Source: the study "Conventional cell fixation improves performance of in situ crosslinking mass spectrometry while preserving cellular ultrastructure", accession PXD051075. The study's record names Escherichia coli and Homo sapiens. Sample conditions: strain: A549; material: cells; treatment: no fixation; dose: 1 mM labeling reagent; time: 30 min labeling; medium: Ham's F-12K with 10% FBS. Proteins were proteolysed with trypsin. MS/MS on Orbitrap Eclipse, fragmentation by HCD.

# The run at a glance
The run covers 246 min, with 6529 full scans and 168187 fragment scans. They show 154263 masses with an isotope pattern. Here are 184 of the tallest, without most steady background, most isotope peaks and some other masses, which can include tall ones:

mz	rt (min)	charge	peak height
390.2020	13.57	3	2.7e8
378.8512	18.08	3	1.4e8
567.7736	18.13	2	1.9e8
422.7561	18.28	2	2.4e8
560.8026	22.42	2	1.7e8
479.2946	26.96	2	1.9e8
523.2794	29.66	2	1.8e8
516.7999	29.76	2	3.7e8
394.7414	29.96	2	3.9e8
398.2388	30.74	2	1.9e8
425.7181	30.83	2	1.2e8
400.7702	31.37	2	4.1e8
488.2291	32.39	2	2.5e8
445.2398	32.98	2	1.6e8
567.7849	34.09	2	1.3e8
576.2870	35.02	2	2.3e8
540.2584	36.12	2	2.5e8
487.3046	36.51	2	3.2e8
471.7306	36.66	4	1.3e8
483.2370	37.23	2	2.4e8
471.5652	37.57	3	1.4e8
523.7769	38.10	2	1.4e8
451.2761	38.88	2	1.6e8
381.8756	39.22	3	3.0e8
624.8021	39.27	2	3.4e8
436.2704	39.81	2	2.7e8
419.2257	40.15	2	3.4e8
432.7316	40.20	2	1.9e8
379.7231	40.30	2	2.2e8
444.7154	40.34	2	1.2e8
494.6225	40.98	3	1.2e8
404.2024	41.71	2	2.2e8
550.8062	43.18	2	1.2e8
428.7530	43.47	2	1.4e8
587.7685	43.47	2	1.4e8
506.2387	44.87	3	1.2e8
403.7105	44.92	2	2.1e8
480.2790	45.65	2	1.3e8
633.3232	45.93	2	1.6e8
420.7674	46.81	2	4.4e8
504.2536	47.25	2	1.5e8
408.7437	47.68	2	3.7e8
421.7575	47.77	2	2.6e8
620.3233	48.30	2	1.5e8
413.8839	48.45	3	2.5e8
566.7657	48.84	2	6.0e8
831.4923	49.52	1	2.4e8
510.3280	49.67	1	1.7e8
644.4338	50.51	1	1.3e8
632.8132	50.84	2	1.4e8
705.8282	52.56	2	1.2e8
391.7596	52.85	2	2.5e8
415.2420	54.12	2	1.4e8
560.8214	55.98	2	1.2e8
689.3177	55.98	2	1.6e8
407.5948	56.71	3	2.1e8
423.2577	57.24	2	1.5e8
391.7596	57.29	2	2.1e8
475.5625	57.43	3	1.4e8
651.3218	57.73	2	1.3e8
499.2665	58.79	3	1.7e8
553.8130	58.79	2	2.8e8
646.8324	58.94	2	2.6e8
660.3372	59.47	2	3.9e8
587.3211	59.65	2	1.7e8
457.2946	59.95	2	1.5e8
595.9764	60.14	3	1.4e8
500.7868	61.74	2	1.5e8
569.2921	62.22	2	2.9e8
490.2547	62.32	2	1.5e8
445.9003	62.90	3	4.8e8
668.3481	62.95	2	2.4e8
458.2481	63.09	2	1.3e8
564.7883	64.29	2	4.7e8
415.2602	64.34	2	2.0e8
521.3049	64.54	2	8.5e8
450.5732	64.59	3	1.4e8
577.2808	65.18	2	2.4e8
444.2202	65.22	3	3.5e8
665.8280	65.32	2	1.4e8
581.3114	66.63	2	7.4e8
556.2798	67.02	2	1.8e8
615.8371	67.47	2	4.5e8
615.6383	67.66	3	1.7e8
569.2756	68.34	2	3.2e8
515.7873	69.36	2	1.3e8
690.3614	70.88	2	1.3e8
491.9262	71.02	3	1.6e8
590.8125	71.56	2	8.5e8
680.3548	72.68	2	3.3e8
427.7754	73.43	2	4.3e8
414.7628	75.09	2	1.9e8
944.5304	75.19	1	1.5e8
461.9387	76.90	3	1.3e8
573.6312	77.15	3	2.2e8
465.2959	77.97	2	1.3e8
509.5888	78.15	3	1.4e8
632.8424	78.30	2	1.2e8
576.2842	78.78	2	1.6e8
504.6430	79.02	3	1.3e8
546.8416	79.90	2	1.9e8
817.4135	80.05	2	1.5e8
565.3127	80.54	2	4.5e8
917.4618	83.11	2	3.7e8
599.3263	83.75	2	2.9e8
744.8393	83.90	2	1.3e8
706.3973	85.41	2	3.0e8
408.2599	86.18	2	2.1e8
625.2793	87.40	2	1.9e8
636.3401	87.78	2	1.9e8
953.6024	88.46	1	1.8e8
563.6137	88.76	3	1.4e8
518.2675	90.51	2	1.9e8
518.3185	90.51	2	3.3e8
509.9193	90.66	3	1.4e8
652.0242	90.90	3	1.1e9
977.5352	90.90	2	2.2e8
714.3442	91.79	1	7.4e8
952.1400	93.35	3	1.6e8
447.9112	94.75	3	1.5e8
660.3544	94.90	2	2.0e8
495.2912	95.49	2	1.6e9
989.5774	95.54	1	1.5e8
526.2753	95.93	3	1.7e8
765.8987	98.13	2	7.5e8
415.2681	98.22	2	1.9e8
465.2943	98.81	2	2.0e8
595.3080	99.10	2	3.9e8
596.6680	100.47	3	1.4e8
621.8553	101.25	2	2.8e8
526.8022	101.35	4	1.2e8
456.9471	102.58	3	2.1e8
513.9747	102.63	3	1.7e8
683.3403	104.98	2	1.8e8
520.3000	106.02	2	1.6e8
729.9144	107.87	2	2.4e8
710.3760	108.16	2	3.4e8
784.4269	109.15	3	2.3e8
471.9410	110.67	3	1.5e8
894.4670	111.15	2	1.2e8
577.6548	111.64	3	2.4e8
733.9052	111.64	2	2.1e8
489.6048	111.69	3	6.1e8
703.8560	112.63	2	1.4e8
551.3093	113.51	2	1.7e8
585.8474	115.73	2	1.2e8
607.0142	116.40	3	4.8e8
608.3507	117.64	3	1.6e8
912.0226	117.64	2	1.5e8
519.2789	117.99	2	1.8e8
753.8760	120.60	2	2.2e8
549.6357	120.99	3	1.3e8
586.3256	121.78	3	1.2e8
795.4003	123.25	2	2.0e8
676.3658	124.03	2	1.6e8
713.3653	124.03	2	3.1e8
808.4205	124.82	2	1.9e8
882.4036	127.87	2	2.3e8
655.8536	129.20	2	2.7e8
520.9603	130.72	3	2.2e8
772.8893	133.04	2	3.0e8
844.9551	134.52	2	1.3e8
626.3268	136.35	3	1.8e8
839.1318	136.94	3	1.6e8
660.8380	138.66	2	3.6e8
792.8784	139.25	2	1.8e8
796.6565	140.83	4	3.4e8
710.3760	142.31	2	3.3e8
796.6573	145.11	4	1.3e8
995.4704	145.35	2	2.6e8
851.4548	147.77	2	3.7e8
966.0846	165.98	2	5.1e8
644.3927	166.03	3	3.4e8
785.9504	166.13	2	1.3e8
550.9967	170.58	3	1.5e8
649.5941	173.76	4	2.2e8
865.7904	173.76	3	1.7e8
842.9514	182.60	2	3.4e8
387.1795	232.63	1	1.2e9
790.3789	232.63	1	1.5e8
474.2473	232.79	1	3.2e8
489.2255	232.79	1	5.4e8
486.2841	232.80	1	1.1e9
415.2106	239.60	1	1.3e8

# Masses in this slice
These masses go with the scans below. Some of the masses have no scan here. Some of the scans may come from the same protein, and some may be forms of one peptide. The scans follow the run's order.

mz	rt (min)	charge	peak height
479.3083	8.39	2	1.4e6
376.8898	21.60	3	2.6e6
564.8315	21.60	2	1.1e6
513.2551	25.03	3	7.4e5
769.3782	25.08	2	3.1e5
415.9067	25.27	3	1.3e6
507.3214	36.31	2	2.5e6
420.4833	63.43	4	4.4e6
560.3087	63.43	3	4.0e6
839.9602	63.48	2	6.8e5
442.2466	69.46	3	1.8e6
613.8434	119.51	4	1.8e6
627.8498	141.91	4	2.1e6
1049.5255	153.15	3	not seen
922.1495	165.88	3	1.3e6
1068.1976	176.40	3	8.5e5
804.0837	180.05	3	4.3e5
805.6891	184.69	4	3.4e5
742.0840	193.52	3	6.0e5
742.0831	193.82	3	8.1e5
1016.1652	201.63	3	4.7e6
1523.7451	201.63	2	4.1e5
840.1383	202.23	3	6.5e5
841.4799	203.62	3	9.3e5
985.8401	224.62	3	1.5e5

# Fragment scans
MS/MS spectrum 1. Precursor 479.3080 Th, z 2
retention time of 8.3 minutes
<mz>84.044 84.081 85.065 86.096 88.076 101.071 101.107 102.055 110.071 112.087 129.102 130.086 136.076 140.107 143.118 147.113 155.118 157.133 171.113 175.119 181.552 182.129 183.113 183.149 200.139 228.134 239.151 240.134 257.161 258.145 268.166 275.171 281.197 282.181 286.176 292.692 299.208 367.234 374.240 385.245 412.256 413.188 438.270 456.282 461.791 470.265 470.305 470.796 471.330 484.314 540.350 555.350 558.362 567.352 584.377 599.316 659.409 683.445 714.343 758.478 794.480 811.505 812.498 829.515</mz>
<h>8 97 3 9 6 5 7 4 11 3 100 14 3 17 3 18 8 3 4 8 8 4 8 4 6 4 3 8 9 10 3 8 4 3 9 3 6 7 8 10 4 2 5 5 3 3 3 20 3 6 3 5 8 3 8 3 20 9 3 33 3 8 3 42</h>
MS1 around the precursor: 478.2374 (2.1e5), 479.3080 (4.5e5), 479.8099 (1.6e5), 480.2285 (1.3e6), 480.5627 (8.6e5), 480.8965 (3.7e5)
Marked peaks: {"147.113": "y1 +K", "275.171": "y2 +Q", "374.240": "y3 +V", "558.362": "y4 +K(prop)", "659.409": "y5 +T", "758.478": "y6 +V", "829.515": "y7 +A", "200.139": "b2 +KA", "299.208": "b3 +V", "584.377": "b5 +TK(prop)", "292.692": "b5 2+", "683.445": "b6 +V", "811.505": "b7 +Q", "129.102": "y1-H2O", "130.086": "y1-NH3", "257.161": "y2-H2O", "258.145": "y2-NH3", "540.350": "y4-H2O", "182.129": "b2-H2O", "183.113": "b2-NH3", "281.197": "b3-H2O", "282.181": "b3-NH3", "567.352": "b5-NH3", "794.480": "b7-NH3", "101.107": "a1", "470.305": "parent-H2O 2+", "470.796": "parent-NH3 2+", "367.234": "internal VTK(prop)-H2O", "385.245": "internal VTK(prop)", "412.256": "internal K(prop)VQ", "456.282": "internal AVTK(prop)", "484.314": "internal VTK(prop)V", "84.044": "Imm-Q-NH3", "84.081": "Imm-K-NH3", "101.071": "Imm-Q"}
Interpretation: KAVTK(prop)VQK - 90%

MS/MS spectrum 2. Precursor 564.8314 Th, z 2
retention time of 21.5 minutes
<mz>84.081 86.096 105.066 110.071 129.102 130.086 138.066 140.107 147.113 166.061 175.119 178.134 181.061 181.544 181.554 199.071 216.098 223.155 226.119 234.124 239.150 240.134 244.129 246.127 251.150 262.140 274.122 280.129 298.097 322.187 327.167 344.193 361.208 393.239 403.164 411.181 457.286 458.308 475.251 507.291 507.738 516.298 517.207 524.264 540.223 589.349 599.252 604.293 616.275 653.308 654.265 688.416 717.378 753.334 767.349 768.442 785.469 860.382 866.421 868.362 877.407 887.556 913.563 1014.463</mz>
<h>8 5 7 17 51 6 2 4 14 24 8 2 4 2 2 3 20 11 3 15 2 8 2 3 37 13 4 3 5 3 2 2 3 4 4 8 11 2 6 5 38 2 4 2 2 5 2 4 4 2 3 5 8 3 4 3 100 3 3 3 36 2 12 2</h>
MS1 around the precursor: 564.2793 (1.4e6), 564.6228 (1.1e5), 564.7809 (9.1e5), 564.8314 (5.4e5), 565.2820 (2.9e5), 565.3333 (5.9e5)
Marked peaks: {"175.119": "y1 +R", "458.308": "y3 +VK(prop)", "589.349": "y4 +M", "688.416": "y5 +V", "785.469": "y6 +P", "393.239": "y6 2+", "913.563": "y7 +K", "457.286": "y7 2+", "216.098": "b2 +SQ", "344.193": "b3 +K", "768.442": "y6-NH3", "199.071": "b2-NH3", "327.167": "b3-NH3", "84.081": "Imm-K-NH3"}
Interpretation: SQKPVMVK(prop)R - 90%

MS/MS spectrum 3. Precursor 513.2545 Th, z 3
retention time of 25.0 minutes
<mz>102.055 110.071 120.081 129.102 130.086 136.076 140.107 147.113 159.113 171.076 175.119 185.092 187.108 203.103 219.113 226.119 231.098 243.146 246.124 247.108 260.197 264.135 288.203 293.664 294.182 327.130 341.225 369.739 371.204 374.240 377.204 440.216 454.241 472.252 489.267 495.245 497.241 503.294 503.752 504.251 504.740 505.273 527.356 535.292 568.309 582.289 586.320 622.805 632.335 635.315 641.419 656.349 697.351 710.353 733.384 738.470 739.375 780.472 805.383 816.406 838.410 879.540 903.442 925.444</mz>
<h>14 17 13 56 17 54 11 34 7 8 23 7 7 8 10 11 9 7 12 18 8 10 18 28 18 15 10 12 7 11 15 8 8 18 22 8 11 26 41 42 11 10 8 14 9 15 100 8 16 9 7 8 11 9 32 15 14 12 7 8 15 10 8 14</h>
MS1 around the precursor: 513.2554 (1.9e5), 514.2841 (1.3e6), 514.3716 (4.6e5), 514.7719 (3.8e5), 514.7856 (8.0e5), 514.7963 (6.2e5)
Marked peaks: {"147.113": "y1 +K", "260.197": "y2 +L", "374.240": "y3 +N", "489.267": "y4 +N(deam)", "586.320": "y5 +P", "293.664": "y5 2+", "816.406": "y7 +TE", "903.442": "y8 +S", "243.146": "b2 +NK", "371.204": "b3 +Q", "472.252": "b4 +T", "635.315": "b5 +Y", "129.102": "y1-H2O", "130.086": "y1-NH3", "697.351": "y6-H2O", "226.119": "b2-NH3", "454.241": "b4-H2O", "805.383": "b7-H2O", "327.130": "internal PN(deam)N", "440.216": "internal PN(deam)NL", "102.055": "Imm-E", "136.076": "Imm-Y"}
Interpretation: NKQTYSTEPN(deam)NLK - 95%

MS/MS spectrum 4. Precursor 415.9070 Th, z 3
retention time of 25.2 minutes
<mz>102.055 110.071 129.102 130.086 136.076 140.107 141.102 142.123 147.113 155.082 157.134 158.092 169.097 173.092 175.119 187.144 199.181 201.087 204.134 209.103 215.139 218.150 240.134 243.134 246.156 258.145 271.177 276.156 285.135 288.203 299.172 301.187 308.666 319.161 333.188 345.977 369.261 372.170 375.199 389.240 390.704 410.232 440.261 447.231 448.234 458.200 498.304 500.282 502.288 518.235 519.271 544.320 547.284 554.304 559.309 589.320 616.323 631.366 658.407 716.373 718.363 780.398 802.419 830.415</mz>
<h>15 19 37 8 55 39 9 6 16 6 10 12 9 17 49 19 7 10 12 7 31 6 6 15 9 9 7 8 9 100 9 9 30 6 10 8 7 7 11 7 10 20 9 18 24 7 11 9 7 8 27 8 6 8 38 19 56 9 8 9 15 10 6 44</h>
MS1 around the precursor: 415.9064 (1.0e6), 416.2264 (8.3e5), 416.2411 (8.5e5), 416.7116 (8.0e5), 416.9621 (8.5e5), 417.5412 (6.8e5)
Marked peaks: {"175.119": "y1 +R", "288.203": "y2 +L", "500.282": "y4 +PD", "410.232": "y6 2+ +YR", "502.288": "y7 2+ +K(prop)", "559.309": "y8 2+ +N", "158.092": "y1-NH3", "271.177": "y2-NH3", "802.419": "y6-NH3", "136.076": "Imm-Y"}
Interpretation: KNK(prop)YRPDLR - 85%

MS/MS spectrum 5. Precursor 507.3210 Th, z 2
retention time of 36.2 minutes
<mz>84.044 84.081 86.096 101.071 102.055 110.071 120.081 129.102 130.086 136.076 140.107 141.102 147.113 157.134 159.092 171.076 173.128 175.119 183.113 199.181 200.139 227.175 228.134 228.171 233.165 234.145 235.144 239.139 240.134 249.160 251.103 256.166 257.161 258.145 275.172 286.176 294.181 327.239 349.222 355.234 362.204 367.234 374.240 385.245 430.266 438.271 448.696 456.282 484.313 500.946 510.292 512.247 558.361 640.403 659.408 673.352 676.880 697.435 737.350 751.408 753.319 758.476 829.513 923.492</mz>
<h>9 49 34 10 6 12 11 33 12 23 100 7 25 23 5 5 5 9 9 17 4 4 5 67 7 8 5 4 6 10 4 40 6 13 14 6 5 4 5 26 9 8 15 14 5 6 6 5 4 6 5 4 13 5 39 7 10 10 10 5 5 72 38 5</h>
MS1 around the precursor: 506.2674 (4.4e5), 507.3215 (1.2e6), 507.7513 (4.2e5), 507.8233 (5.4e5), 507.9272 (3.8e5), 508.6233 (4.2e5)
Relative to scan 1, this peptide measures about 56.03 Da heavier. Recurring here: scan 1's y1, y2, y3, y4, y5, y6 and y7. Moved by the same mass: scan 1's b2 to 256.166, b3 to 355.234, b5 to 640.403.
Marked peaks: {"147.113": "y1 +K", "275.172": "y2 +Q", "374.240": "y3 +V", "558.361": "y4 +K(prop)", "659.408": "y5 +T", "758.476": "y6 +V", "829.513": "y7 +A", "256.166": "b2 +K(prop)A", "355.234": "b3 +V", "456.282": "b4 +T", "640.403": "b5 +K(prop)", "129.102": "y1-H2O", "130.086": "y1-NH3", "257.161": "y2-H2O", "258.145": "y2-NH3", "239.139": "b2-NH3", "438.271": "b4-H2O", "157.134": "a1", "228.171": "a2", "327.239": "a3", "200.139": "internal VQ-CO", "228.134": "internal VQ", "286.176": "internal TK(prop)", "367.234": "internal VTK(prop)-H2O", "385.245": "internal VTK(prop)", "484.313": "internal VTK(prop)V", "84.044": "Imm-Q-NH3", "84.081": "Imm-K-NH3", "101.071": "Imm-Q"}
Interpretation: K(prop)AVTK(prop)VQK - 75%; else (prop)-KAVTK(prop)VQK - 15%
These differ only in where the modification sits.

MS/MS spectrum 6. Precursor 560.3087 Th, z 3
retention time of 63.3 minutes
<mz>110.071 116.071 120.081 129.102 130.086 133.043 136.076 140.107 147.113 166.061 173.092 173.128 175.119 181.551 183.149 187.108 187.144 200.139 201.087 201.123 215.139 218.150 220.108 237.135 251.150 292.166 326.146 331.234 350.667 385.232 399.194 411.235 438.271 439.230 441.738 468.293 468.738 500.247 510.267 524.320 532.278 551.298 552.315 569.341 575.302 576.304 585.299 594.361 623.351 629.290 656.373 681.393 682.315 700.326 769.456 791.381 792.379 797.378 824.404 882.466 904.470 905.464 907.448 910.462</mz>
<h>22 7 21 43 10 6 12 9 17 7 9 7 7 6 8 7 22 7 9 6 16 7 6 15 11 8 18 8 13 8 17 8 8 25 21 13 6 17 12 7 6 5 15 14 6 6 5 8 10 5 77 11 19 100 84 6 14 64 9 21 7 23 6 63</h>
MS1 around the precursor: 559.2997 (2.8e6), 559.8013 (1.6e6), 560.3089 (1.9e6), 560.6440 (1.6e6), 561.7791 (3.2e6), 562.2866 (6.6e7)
Marked peaks: {"147.113": "y1 +K", "218.150": "y2 +A", "331.234": "y3 +L", "468.293": "y4 +H", "569.341": "y5 +T", "656.373": "y6 +S", "769.456": "y7 +I", "385.232": "y7 2+", "201.087": "b2 +AE", "585.299": "b5 +LRD", "700.326": "b6 +D", "350.667": "b6 2+", "797.378": "b7 +P", "399.194": "b7 2+", "910.462": "b8 +I", "129.102": "y1-H2O", "130.086": "y1-NH3", "200.139": "y2-H2O", "201.123": "y2-NH3", "552.315": "y5-NH3", "682.315": "b6-H2O", "173.092": "a2", "882.466": "a8", "251.150": "internal HL", "326.146": "internal STH", "439.230": "internal ISTH", "500.247": "internal LRDD", "110.071": "Imm-H"}
Interpretation: AELRDDPIISTHLAK - 99%

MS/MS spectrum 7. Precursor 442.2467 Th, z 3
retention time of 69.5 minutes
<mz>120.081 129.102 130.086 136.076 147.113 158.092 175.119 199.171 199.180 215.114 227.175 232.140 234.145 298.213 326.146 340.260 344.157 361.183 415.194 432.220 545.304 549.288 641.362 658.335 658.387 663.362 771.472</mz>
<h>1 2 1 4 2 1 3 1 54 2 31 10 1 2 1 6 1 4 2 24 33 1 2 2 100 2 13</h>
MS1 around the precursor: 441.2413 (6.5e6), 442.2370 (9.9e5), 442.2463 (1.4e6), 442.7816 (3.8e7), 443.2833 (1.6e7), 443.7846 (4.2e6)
Marked peaks: {"147.113": "y1 +K", "234.145": "y2 +S", "549.288": "y5 +N(deam)SI", "663.362": "b5", "129.102": "y1-H2O", "130.086": "y1-NH3", "120.081": "Imm-F", "136.076": "Imm-Y"}
Interpretation: YVRPFLN(deam)SISK - 85%

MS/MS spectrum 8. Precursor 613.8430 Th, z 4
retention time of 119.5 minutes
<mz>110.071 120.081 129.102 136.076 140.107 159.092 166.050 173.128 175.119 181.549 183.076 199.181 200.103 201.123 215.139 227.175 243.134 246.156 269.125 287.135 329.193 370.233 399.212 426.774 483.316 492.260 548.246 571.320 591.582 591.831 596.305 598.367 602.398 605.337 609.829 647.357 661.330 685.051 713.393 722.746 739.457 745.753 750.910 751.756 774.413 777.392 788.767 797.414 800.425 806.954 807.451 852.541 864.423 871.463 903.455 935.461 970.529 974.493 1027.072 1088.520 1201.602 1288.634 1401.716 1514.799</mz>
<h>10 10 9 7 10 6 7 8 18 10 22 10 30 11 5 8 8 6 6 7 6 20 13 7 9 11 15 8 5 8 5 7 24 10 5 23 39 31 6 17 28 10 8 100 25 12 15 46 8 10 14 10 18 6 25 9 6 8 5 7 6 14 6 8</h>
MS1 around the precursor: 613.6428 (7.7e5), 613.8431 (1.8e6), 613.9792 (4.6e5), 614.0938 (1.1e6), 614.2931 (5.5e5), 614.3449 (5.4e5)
Marked peaks: {"175.119": "y1 +R", "602.398": "y5", "739.457": "y6 +H", "370.233": "y6 2+", "852.541": "y7 +L", "426.774": "y7 2+", "483.316": "y8 2+ +I", "970.529": "y17 2+", "647.357": "y17 3+", "1027.072": "y18 2+ +L", "685.051": "y18 3+", "722.746": "y19 3+ +L", "751.756": "y20 3+ +S", "200.103": "b2 +AQ", "287.135": "b3 +S", "183.076": "b2-NH3", "269.125": "b3-H2O", "173.128": "internal SL-CO", "199.181": "internal LL-CO", "201.123": "internal SL", "227.175": "internal LL", "110.071": "Imm-H"}
Interpretation: AQSLLSTDREASIDILHSIVKR - 90%
Apparently also in the isolation window: RFDEILEASDGIM(ox)VAR, charge 3, m/z 613.31; its peaks: y2 246.156, y4 492.260, b4 548.246, b5 661.330, b6 774.413, y7 777.392, y8 864.423, b7 903.455, y9 935.461, b8 974.493

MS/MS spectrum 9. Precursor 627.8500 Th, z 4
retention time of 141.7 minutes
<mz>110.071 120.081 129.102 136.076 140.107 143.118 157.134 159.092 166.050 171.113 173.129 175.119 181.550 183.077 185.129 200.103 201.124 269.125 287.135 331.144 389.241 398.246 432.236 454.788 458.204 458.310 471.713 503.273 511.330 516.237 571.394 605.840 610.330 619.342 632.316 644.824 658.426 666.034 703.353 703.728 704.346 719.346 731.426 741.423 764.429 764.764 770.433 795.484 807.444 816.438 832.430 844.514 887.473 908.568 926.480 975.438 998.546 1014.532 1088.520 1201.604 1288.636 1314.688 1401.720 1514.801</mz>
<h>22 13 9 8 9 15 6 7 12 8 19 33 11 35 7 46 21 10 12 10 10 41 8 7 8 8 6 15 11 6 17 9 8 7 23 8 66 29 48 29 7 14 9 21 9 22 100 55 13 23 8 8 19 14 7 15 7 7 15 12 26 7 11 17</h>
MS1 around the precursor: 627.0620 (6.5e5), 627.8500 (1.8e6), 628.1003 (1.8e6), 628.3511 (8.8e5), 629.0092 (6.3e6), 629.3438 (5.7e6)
Against scan 8, the neutral mass is about 56.03 Da heavier. Recurring here: scan 8's b2, b3 and y1. Moved by the same mass, divided by the ion's charge: scan 8's y5 to 658.426, y6 to 795.484, y6 2+ to 398.246, y7 to 908.568, y7 2+ to 454.788.
Marked peaks: {"175.119": "y1 +R", "458.310": "y3 +VK(prop)", "571.394": "y4 +I", "658.426": "y5 +S", "795.484": "y6 +H", "398.246": "y6 2+", "908.568": "y7 +L", "454.788": "y7 2+", "511.330": "y8 2+ +I", "998.546": "y17 2+", "666.034": "y17 3+", "703.728": "y18 3+ +L", "741.423": "y19 3+ +L", "770.433": "y20 3+ +S", "200.103": "b2 +AQ", "287.135": "b3 +S", "389.241": "y6-H2O 2+", "183.077": "b2-NH3", "269.125": "b3-H2O", "173.129": "internal SL-CO", "201.124": "internal SL", "110.071": "Imm-H"}
Interpretation: AQSLLSTDREASIDILHSIVK(prop)R - 85%

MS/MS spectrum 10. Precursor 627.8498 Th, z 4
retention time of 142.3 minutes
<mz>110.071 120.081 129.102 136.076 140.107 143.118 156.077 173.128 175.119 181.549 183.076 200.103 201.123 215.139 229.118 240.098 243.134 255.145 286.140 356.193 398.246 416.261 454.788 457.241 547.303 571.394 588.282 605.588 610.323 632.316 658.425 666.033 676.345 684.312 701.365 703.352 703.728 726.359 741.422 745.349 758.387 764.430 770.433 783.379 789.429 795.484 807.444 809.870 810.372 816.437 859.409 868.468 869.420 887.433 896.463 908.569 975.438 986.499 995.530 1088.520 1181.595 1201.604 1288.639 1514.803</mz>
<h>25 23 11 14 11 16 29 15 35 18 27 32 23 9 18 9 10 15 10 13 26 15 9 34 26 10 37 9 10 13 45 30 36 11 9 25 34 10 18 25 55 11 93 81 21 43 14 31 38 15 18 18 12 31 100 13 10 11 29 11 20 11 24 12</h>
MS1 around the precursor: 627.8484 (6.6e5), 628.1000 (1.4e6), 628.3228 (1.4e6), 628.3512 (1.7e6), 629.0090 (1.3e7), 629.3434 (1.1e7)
Marked peaks: {"175.119": "y1 +R", "571.394": "y4 +IVK(prop)", "658.425": "y5 +S", "795.484": "y6 +H", "398.246": "y6 2+", "908.569": "y7 +L", "454.788": "y7 2+", "666.033": "y17 3+", "703.728": "y18 3+ +L", "741.422": "y19 3+ +L", "770.433": "y20 3+ +S", "200.103": "b2 +AQ", "183.076": "b2-NH3", "110.071": "Imm-H"}
Interpretation: AQSLLSTDREASIDILHSIVK(prop)R - 35%

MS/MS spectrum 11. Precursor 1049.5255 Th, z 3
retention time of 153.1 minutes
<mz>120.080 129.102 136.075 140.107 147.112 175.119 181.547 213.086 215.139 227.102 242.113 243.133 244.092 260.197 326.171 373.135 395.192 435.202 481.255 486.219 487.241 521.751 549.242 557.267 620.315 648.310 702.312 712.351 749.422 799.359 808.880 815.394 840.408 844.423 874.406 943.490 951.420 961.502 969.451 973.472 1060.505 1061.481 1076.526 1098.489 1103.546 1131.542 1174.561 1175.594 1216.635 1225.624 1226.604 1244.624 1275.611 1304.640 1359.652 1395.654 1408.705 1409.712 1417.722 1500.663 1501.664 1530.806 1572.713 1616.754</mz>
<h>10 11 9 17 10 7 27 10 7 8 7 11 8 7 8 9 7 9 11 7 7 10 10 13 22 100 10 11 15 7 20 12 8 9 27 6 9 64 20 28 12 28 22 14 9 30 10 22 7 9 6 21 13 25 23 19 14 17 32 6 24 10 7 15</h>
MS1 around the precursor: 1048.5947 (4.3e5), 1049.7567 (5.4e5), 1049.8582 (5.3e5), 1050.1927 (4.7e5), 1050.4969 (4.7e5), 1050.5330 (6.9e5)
Marked peaks: {"147.112": "y1 +K", "260.197": "y2 +L", "749.422": "y6", "961.502": "y8 +PD", "481.255": "y8 2+", "1076.526": "y9 +D", "1175.594": "y10 +V", "1304.640": "y11 +E", "1417.722": "y12 +I", "1530.806": "y13 +I", "549.242": "b4", "648.310": "b5 +V", "874.406": "b7 +PE", "973.472": "b8 +V", "487.241": "b8 2+", "1060.505": "b9 +S", "1131.542": "b10 +A", "1244.624": "b11 +L", "1359.652": "b12 +D", "1616.754": "b14 +QE", "808.880": "b14 2+", "129.102": "y1-H2O", "943.490": "y8-H2O", "521.751": "b9-H2O 2+", "557.267": "b10-H2O 2+", "1226.604": "b11-H2O", "620.315": "a5", "1103.546": "a10", "1216.635": "a11", "213.086": "internal DP", "215.139": "internal EI-CO", "227.102": "internal PE", "243.133": "internal EI", "244.092": "internal DQ", "326.171": "internal VPE", "373.135": "internal DQE", "486.219": "internal LDQE", "702.312": "internal PDTKEM", "136.075": "Imm-Y"}
Interpretation: RDNYVPEVSALDQEIIEVDPDTKEMLK - 99%

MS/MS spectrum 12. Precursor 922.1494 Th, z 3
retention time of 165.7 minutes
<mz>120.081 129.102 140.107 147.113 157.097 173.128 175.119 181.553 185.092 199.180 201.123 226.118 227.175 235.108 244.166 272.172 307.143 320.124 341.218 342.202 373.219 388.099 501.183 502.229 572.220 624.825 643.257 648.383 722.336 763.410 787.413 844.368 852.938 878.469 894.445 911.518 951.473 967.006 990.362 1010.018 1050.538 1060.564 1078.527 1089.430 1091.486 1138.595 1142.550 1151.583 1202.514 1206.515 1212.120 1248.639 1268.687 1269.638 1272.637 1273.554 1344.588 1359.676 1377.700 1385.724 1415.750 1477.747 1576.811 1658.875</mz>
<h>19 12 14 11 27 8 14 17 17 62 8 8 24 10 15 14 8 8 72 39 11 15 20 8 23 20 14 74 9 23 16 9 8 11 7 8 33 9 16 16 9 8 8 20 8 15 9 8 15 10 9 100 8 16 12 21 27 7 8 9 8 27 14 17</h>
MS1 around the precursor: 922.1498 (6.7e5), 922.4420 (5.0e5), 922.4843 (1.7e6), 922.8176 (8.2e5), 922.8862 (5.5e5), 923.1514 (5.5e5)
Marked peaks: {"175.119": "y1 +R", "272.172": "y2 +P", "373.219": "y3 +T", "648.383": "y5 +FK", "763.410": "y6 +N(deam)", "894.445": "y7 +M", "951.473": "y8 +G", "1050.538": "y9 +V", "1151.583": "y10 +T", "1248.639": "y11 +P", "624.825": "y11 2+", "1477.747": "y13 +TQ", "1576.811": "y14 +V", "852.938": "y15 2+ +Q", "1010.018": "y18 2+ +SNL", "1138.595": "y21 2+ +GSL", "1212.120": "y22 2+ +F", "1269.638": "y23 2+ +D", "227.175": "b2 +LL", "342.202": "b3 +D", "1060.564": "b10", "1359.676": "y12-NH3", "199.180": "a2", "129.102": "internal VG-CO", "157.097": "internal VG", "173.128": "internal SL-CO", "201.123": "internal SL", "226.118": "internal QP", "320.124": "internal DFG", "341.218": "internal LQV", "120.081": "Imm-F"}
Interpretation: LLDFGSLSNLQVTQPTVGMN(deam)FKTPR - 99%

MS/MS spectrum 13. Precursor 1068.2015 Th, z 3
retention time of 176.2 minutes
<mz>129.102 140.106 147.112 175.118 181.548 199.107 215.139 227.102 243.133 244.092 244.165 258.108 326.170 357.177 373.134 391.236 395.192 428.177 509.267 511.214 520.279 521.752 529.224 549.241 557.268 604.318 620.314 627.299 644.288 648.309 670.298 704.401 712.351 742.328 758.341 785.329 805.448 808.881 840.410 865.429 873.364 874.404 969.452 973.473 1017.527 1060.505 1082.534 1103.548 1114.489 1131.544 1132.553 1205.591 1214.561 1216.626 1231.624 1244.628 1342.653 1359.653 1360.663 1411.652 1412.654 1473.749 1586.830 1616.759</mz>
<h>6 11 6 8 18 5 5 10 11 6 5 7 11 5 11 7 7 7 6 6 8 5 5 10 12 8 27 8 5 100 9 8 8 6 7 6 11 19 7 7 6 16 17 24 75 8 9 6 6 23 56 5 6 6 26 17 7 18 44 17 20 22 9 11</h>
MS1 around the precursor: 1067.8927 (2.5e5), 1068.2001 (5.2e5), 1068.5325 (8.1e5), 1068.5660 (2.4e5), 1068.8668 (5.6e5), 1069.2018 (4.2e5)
Compared with scan 11, the neutral mass is about 56.03 Da heavier. Recurring here: that scan's b8, b9, b10, b11, b12, b14, b14 2+ and y1. Shifted by that mass, divided by the ion's charge: scan 11's y6 to 805.448, y8 to 1017.527, y8 2+ to 509.267, y9 to 1132.553, y10 to 1231.624.
Marked peaks: {"147.112": "y1 +K", "391.236": "y3 +ML", "520.279": "y4 +E", "704.401": "y5 +K(prop)", "805.448": "y6 +T", "1017.527": "y8 +PD", "509.267": "y8 2+", "1132.553": "y9 +D", "1231.624": "y10 +V", "1360.663": "y11 +E", "1473.749": "y12 +I", "1586.830": "y13 +I", "549.241": "b4", "648.309": "b5 +V", "874.404": "b7 +PE", "973.473": "b8 +V", "1060.505": "b9 +S", "1131.544": "b10 +A", "1244.628": "b11 +L", "1359.653": "b12 +D", "1616.759": "b14 +QE", "808.881": "b14 2+", "865.429": "b15 2+ +I", "129.102": "y1-H2O", "521.752": "b9-H2O 2+", "557.268": "b10-H2O 2+", "620.314": "a5", "1103.548": "a10", "1216.626": "a11", "199.107": "internal PE-CO", "215.139": "internal EI-CO", "227.102": "internal PE", "243.133": "internal EI", "244.092": "internal DQ", "258.108": "internal QE", "326.170": "internal VPE", "357.177": "internal LDQ", "373.134": "internal DQE", "627.299": "internal PDTK(prop)E", "758.341": "internal PDTK(prop)EM"}
Interpretation: RDNYVPEVSALDQEIIEVDPDTK(prop)EMLK - 90%

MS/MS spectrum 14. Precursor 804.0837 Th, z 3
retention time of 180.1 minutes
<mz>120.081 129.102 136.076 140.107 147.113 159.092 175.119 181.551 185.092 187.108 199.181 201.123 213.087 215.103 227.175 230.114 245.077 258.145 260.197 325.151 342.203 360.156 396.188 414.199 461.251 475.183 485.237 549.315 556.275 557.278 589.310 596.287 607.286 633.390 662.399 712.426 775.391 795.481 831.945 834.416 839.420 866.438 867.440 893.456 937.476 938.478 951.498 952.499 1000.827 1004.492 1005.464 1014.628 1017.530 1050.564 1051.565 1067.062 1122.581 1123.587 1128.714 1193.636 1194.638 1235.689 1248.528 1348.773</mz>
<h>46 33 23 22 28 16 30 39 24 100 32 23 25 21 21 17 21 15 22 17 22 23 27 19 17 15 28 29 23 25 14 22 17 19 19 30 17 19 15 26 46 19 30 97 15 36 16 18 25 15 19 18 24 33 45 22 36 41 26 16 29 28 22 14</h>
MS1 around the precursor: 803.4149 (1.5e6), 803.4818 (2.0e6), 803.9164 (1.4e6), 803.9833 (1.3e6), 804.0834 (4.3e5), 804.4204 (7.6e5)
Marked peaks: {"147.113": "y1 +K", "596.287": "y5", "893.456": "y8 +PTV", "227.175": "b2 +LL", "342.203": "b3 +D", "129.102": "y1-H2O", "1004.492": "y9-NH3", "199.181": "a2", "120.081": "Imm-F"}
Interpretation: LLDFGSLSN(deam)LQVTQPTVGMNFK - 60%; else LLDFGSLSNLQ(deam)VTQPTVGMNFK - 10%
These differ only in where the modification sits.

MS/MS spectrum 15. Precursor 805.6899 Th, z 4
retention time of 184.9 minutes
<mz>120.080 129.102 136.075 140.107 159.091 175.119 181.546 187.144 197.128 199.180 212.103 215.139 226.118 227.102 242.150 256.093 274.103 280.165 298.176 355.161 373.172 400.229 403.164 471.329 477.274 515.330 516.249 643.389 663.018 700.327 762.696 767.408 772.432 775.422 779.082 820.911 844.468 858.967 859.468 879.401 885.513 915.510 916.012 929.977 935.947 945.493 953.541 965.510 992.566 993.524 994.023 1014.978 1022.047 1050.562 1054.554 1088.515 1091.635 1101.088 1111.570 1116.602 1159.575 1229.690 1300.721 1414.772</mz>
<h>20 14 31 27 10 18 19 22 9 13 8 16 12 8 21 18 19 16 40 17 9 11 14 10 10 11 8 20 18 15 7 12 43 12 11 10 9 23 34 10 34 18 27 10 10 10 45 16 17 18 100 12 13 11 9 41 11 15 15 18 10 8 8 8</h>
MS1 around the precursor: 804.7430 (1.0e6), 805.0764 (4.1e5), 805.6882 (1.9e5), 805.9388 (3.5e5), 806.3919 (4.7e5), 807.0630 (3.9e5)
Marked peaks: {"175.119": "y1 +R", "515.330": "y4 +NLI", "643.389": "y5 +Q", "772.432": "y6 +E", "885.513": "y7 +L", "844.468": "y13 2+", "700.327": "b6", "858.967": "b15 2+", "915.510": "b16 2+ +L", "1054.554": "b18 2+ +YD", "1111.570": "b19 2+ +N", "779.082": "b20 3+ +L", "136.075": "Imm-Y", "859.468": "b15 2+ iso1", "916.012": "b16 2+ iso1"}
Interpretation: AELRDDPIISTHLAK(prop)LYDNLLEQNLIR - 35%

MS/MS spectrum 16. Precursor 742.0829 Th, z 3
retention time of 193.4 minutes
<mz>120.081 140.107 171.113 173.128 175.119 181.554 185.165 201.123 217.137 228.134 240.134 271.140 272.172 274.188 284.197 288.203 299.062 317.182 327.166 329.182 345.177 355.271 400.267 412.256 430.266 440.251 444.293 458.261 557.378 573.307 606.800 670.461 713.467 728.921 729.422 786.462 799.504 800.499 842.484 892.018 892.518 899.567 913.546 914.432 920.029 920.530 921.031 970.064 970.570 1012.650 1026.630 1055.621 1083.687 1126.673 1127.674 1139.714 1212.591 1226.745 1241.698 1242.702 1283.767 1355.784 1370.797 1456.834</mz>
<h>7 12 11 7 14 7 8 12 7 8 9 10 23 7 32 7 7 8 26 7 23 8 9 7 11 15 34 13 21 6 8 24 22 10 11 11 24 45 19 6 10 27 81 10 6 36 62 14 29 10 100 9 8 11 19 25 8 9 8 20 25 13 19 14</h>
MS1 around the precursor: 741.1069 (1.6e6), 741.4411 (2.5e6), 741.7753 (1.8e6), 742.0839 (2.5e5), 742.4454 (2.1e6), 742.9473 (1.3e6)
Marked peaks: {"175.119": "y1 +R", "288.203": "y2 +L", "713.467": "y6", "800.499": "y7 +S", "899.567": "y8 +V", "1012.650": "y9 +L", "1083.687": "y10 +A", "573.307": "b5", "914.432": "b8 +PED", "1212.591": "b11 +VQA", "217.137": "a2"}
Interpretation: IMLNTPEDVQALVSGK(prop)LALR - 40%

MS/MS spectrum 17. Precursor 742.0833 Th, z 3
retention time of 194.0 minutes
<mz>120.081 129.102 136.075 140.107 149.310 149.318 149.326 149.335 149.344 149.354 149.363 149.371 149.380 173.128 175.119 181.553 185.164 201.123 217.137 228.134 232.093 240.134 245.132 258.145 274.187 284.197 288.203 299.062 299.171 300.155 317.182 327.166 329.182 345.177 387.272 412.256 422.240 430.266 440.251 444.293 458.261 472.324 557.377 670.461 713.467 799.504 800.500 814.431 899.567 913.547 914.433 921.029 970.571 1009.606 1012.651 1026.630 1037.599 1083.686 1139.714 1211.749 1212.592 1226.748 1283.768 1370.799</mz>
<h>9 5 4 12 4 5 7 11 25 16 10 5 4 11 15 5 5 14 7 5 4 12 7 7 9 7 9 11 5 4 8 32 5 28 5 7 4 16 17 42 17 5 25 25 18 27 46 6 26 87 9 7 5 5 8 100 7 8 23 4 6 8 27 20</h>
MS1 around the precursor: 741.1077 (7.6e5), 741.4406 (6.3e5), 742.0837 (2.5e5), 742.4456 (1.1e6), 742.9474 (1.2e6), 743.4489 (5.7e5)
Marked peaks: {"175.119": "y1 +R", "288.203": "y2 +L", "472.324": "y4 +LA", "713.467": "y6 +GK(prop)", "800.500": "y7 +S", "899.567": "y8 +V", "1012.651": "y9 +L", "1083.686": "y10 +A", "1211.749": "y11 +Q", "245.132": "b2 +IM", "914.433": "b8", "1212.592": "b11 +VQA", "217.137": "a2"}
Interpretation: IMLNTPEDVQALVSGK(prop)LALR - 90%

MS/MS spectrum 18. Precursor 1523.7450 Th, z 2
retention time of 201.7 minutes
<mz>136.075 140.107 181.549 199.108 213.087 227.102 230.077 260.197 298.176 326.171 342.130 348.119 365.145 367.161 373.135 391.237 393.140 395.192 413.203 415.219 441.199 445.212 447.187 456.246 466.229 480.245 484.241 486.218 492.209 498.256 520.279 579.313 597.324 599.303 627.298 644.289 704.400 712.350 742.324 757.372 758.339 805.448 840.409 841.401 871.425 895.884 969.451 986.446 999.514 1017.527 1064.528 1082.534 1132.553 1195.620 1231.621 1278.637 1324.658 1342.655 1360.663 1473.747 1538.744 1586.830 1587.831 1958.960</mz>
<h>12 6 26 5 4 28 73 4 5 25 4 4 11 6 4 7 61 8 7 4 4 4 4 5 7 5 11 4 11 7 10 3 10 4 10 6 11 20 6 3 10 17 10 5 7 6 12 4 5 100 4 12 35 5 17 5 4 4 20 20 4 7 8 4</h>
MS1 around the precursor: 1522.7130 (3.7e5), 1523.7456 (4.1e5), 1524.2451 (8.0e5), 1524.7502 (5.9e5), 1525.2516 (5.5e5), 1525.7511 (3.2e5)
Compared with scan 13, this peptide measures about 156.11 Da lighter. The peaks in common include that scan's y5, y6, y8, y9, y10, y11, y12 and y13. Shifted by that mass: that scan's b4 to 393.140 (b3 here), b5 to 492.209 (b4 here).
Marked peaks: {"260.197": "y2 +LK", "391.237": "y3 +M", "520.279": "y4 +E", "704.400": "y5 +K(prop)", "805.448": "y6 +T", "1017.527": "y8 +PD", "1132.553": "y9 +D", "1231.621": "y10 +V", "1360.663": "y11 +E", "1473.747": "y12 +I", "1586.830": "y13 +I", "1958.960": "y16 +DQE", "230.077": "b2 +DN", "393.140": "b3 +Y", "492.209": "b4 +V", "999.514": "y8-H2O", "1342.655": "y11-H2O", "365.145": "a3", "199.108": "internal PE-CO", "213.087": "internal DP", "227.102": "internal PE", "326.171": "internal VPE", "373.135": "internal DQE", "413.203": "internal PEVS", "415.219": "internal TK(prop)E", "441.199": "internal EVDP", "445.212": "internal K(prop)EM", "484.241": "internal PEVSA", "486.218": "internal LDQE", "498.256": "internal PDTK(prop)", "597.324": "internal PEVSAL", "627.298": "internal PDTK(prop)E", "758.339": "internal PDTK(prop)EM", "136.075": "Imm-Y", "1587.831": "y13 iso1"}
Interpretation: DNYVPEVSALDQEIIEVDPDTK(prop)EMLK - 90%

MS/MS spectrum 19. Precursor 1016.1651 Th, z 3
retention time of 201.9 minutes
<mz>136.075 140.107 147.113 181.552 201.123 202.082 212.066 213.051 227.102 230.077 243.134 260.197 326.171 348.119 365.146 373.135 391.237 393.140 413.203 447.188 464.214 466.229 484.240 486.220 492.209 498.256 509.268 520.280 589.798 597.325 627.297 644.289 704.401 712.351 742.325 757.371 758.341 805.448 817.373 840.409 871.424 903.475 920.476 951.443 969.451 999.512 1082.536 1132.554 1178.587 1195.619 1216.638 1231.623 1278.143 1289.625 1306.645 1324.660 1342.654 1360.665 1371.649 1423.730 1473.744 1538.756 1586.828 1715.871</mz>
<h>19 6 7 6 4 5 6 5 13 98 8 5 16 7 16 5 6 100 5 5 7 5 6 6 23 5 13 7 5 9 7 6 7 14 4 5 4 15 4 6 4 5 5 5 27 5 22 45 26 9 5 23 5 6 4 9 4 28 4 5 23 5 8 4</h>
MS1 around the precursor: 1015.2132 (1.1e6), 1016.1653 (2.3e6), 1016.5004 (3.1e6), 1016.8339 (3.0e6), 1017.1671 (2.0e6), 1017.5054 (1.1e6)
Same neutral mass as scan 18, in a different charge state and at about the same time. Shared peaks include that scan's y4, y5, y6, y9, y10, y11, y12 and y13.
Marked peaks: {"147.113": "y1 +K", "260.197": "y2 +L", "391.237": "y3 +M", "520.280": "y4 +E", "704.401": "y5 +K(prop)", "805.448": "y6 +T", "920.476": "y7 +D", "509.268": "y8 2+ +P", "1132.554": "y9 +D", "1231.623": "y10 +V", "1360.665": "y11 +E", "1473.744": "y12 +I", "1586.828": "y13 +I", "1715.871": "y14 +E", "1278.143": "y22 2+", "230.077": "b2 +DN", "393.140": "b3 +Y", "492.209": "b4 +V", "817.373": "b7 +PEV", "999.512": "y8-H2O", "1342.654": "y11-H2O", "212.066": "b2-H2O", "213.051": "b2-NH3", "202.082": "a2", "365.146": "a3", "464.214": "a4", "227.102": "internal PE", "243.134": "internal EI", "326.171": "internal VPE", "373.135": "internal DQE", "413.203": "internal PEVS", "484.240": "internal PEVSA", "486.220": "internal LDQE", "498.256": "internal PDTK(prop)", "597.325": "internal PEVSAL", "627.297": "internal PDTK(prop)E", "758.341": "internal PDTK(prop)EM", "136.075": "Imm-Y"}
Interpretation: DNYVPEVSALDQEIIEVDPDTK(prop)EMLK - 90%

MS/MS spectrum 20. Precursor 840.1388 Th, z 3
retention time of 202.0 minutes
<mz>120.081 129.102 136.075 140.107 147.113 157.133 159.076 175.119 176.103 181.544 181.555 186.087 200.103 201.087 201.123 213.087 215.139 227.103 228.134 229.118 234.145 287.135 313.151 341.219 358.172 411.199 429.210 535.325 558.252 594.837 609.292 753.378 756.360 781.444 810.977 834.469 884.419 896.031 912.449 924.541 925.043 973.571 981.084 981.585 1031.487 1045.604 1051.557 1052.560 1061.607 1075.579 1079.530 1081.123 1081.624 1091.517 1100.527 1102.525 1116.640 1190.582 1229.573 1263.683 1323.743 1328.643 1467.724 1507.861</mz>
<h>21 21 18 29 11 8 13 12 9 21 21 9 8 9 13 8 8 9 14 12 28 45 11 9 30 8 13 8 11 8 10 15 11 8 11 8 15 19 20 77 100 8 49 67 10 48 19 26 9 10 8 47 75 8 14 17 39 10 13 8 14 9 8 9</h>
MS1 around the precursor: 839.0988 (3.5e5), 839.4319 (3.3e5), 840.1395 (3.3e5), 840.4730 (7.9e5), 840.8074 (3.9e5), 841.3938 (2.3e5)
Marked peaks: {"147.113": "y1 +K", "234.145": "y2 +S", "1061.607": "y9", "1323.743": "y11 +YV", "1507.861": "y12 +K(prop)", "810.977": "y13 2+ +L", "896.031": "y15 2+ +GL", "924.541": "y16 2+ +G", "981.084": "y17 2+ +L", "1045.604": "y18 2+ +E", "1081.123": "y19 2+ +A", "1116.640": "y20 2+ +A", "159.076": "b2 +TG", "287.135": "b3 +Q", "358.172": "b4 +A", "429.210": "b5 +A", "558.252": "b6 +E", "129.102": "y1-H2O", "411.199": "b5-H2O", "834.469": "parent-NH3 3+", "186.087": "internal GQ", "200.103": "internal QA", "201.087": "internal AE", "201.123": "internal SI", "228.134": "internal LN", "341.219": "internal LGGL", "120.081": "Imm-F", "136.075": "Imm-Y", "925.043": "y16 2+ iso1", "981.585": "y17 2+ iso1", "1081.624": "y19 2+ iso1"}
Interpretation: TGQAAELGGLLK(prop)YVRPFLNSISK - 90%

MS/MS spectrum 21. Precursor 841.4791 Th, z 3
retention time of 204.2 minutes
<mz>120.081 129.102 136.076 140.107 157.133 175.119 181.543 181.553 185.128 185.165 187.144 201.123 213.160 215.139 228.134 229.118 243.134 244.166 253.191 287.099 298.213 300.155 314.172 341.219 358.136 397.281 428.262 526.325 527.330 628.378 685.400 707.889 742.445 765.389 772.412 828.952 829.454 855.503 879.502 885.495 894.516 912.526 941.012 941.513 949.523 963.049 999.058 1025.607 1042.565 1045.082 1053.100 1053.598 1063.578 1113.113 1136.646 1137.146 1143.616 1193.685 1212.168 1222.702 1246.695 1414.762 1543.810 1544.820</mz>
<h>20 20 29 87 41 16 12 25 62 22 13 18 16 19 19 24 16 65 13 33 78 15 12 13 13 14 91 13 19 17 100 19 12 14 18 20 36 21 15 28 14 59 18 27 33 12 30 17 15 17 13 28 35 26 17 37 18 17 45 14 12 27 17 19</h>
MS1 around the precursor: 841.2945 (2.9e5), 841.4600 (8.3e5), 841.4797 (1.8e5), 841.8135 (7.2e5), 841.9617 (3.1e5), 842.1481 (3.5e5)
Marked peaks: {"244.166": "y2 +PK", "742.445": "y7", "879.502": "y8 +H", "1042.565": "y9 +Y", "1143.616": "y10 +T", "1414.762": "y12 +SK(prop)", "707.889": "y12 2+", "1543.810": "y13 +E", "772.412": "y13 2+", "828.952": "y14 2+ +L", "885.495": "y15 2+ +L", "949.523": "y16 2+ +Q", "999.058": "y17 2+ +V", "1063.578": "y18 2+ +E", "1113.113": "y19 2+ +V", "185.128": "b2 +AL", "298.213": "b3 +L", "397.281": "b4 +V", "526.325": "b5 +E", "129.102": "y1-H2O", "941.012": "y16-NH3 2+", "157.133": "a2", "341.219": "internal VQL", "136.076": "Imm-Y", "829.454": "y14 2+ iso1", "941.513": "y16-NH3 2+ iso1", "1544.820": "y13 iso1"}
Interpretation: ALLVEVQLLESK(prop)TYHALSNLPK - 90%

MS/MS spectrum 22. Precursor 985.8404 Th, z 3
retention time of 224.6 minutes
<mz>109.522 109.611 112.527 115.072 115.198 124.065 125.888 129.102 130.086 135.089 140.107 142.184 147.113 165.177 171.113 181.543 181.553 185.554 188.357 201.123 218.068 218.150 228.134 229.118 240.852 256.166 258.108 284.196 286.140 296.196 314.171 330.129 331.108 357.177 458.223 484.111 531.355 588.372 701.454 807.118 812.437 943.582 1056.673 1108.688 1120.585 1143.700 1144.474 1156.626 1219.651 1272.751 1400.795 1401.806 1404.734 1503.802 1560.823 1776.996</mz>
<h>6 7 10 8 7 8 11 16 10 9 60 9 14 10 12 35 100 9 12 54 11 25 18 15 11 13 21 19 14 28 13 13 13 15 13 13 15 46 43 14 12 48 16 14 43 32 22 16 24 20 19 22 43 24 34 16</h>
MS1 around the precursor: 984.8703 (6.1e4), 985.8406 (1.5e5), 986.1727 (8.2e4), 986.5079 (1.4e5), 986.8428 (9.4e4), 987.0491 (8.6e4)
Marked peaks: {"147.113": "y1 +K", "218.150": "y2 +A", "531.355": "y5 +SLL", "588.372": "y6 +G", "701.454": "y7 +L", "943.582": "y9 +LE", "1056.673": "y10 +I", "1143.700": "y11 +S", "1400.795": "y13 +EQ", "229.118": "b2 +DI", "357.177": "b3 +Q", "1144.474": "b10", "129.102": "y1-H2O", "130.086": "y1-NH3", "201.123": "a2", "330.129": "internal EEA", "458.223": "internal EQSI", "1401.806": "y13 iso1"}
Interpretation: DIQEN(deam)DEEAVQVK(prop)EQSILELGSLLAK - 35%

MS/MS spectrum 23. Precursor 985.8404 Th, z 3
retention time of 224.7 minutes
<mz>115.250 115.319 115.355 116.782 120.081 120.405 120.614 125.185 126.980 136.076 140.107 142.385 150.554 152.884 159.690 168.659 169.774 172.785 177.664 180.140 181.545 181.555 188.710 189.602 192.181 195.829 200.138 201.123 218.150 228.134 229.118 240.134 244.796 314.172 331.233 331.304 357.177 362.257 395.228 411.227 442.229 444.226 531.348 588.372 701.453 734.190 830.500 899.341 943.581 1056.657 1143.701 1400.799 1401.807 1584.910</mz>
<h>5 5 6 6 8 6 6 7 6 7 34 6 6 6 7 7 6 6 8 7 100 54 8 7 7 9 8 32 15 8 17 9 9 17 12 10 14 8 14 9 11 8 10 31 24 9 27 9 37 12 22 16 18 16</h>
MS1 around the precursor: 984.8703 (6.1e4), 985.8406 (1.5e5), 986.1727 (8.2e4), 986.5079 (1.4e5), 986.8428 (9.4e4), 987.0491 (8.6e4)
Marked peaks: {"218.150": "y2 +AK", "331.233": "y3 +L", "531.348": "y5 +SL", "588.372": "y6 +G", "701.453": "y7 +L", "830.500": "y8 +E", "943.581": "y9 +L", "1056.657": "y10 +I", "1143.701": "y11 +S", "1400.799": "y13 +EQ", "1584.910": "y14 +K(prop)", "229.118": "b2 +DI", "357.177": "b3 +Q", "200.138": "y2-H2O", "201.123": "a2", "442.229": "internal K(prop)EQ", "1401.807": "y13 iso1"}
Interpretation: DIQEN(deam)DEEAVQVK(prop)EQSILELGSLLAK - 70%; else DIQENDEEAVQ(deam)VK(prop)EQSILELGSLLAK - 15%

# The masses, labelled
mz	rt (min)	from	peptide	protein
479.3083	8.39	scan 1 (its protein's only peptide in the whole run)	KAVTK(prop)VQK	H2BC18 (rests on one peptide)
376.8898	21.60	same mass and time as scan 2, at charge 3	SQKPVMVK(prop)R	RPL28
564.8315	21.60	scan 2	SQKPVMVK(prop)R	RPL28
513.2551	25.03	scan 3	NKQTYSTEPN(deam)NLK	RPL28
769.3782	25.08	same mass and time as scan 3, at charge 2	NKQTYSTEPN(deam)NLK	RPL28
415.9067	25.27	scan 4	KNK(prop)YRPDLR	RPL28
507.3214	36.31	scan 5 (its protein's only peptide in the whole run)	K(prop)AVTK(prop)VQK (site uncertain)	H2BC18 (rests on one peptide)
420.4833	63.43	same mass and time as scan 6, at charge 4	AELRDDPIISTHLAK	PSMD11
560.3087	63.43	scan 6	AELRDDPIISTHLAK	PSMD11
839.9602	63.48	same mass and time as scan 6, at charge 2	AELRDDPIISTHLAK	PSMD11
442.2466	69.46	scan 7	YVRPFLN(deam)SISK	PSMD11
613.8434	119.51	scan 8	AQSLLSTDREASIDILHSIVKR	PSMD11
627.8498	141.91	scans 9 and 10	AQSLLSTDREASIDILHSIVK(prop)R	PSMD11
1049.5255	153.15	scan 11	RDNYVPEVSALDQEIIEVDPDTKEMLK	RPS17
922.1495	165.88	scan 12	LLDFGSLSNLQVTQPTVGMN(deam)FKTPR	RPS17
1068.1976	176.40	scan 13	RDNYVPEVSALDQEIIEVDPDTK(prop)EMLK	RPS17
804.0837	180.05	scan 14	LLDFGSLSN(deam)LQVTQPTVGMNFK (uncertain)	RPS17, if the peptide is right
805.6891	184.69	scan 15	AELRDDPIISTHLAK(prop)LYDNLLEQNLIR (only a guess)	PSMD11, if the peptide is right
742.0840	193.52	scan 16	IMLNTPEDVQALVSGK(prop)LALR (only a guess)	PSMD11, if the peptide is right
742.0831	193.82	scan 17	IMLNTPEDVQALVSGK(prop)LALR	PSMD11
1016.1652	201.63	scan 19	DNYVPEVSALDQEIIEVDPDTK(prop)EMLK	RPS17
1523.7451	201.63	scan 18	DNYVPEVSALDQEIIEVDPDTK(prop)EMLK	RPS17
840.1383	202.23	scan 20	TGQAAELGGLLK(prop)YVRPFLNSISK	PSMD11
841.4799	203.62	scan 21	ALLVEVQLLESK(prop)TYHALSNLPK	PSMD11
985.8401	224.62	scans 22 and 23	DIQEN(deam)DEEAVQVK(prop)EQSILELGSLLAK (uncertain)	PSMD11

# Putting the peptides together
- Scans 2, 3 and 4: 3 peptides of Large ribosomal subunit protein eL28 (RPL28, P46779). These scans cover residues 21-33, 99-107 and 120-128 of its 137 residues.
- Scans 6, 7, 8, 9, 17, 20, 21 and 23: 7 peptides of 26S proteasome non-ATPase regulatory subunit 11 (PSMD11, O00231). These scans cover residues 12-82, 164-185, 259-278 and 311-325 of its 422 residues. Scans 10, 15, 16 and 22 may belong here too.
- Scans 11, 12, 13, 18 and 19: 3 peptides of Small ribosomal subunit protein eS17 (RPS17, P08708). These scans cover residues 81-132 of its 135 residues. Scan 14 may belong here too.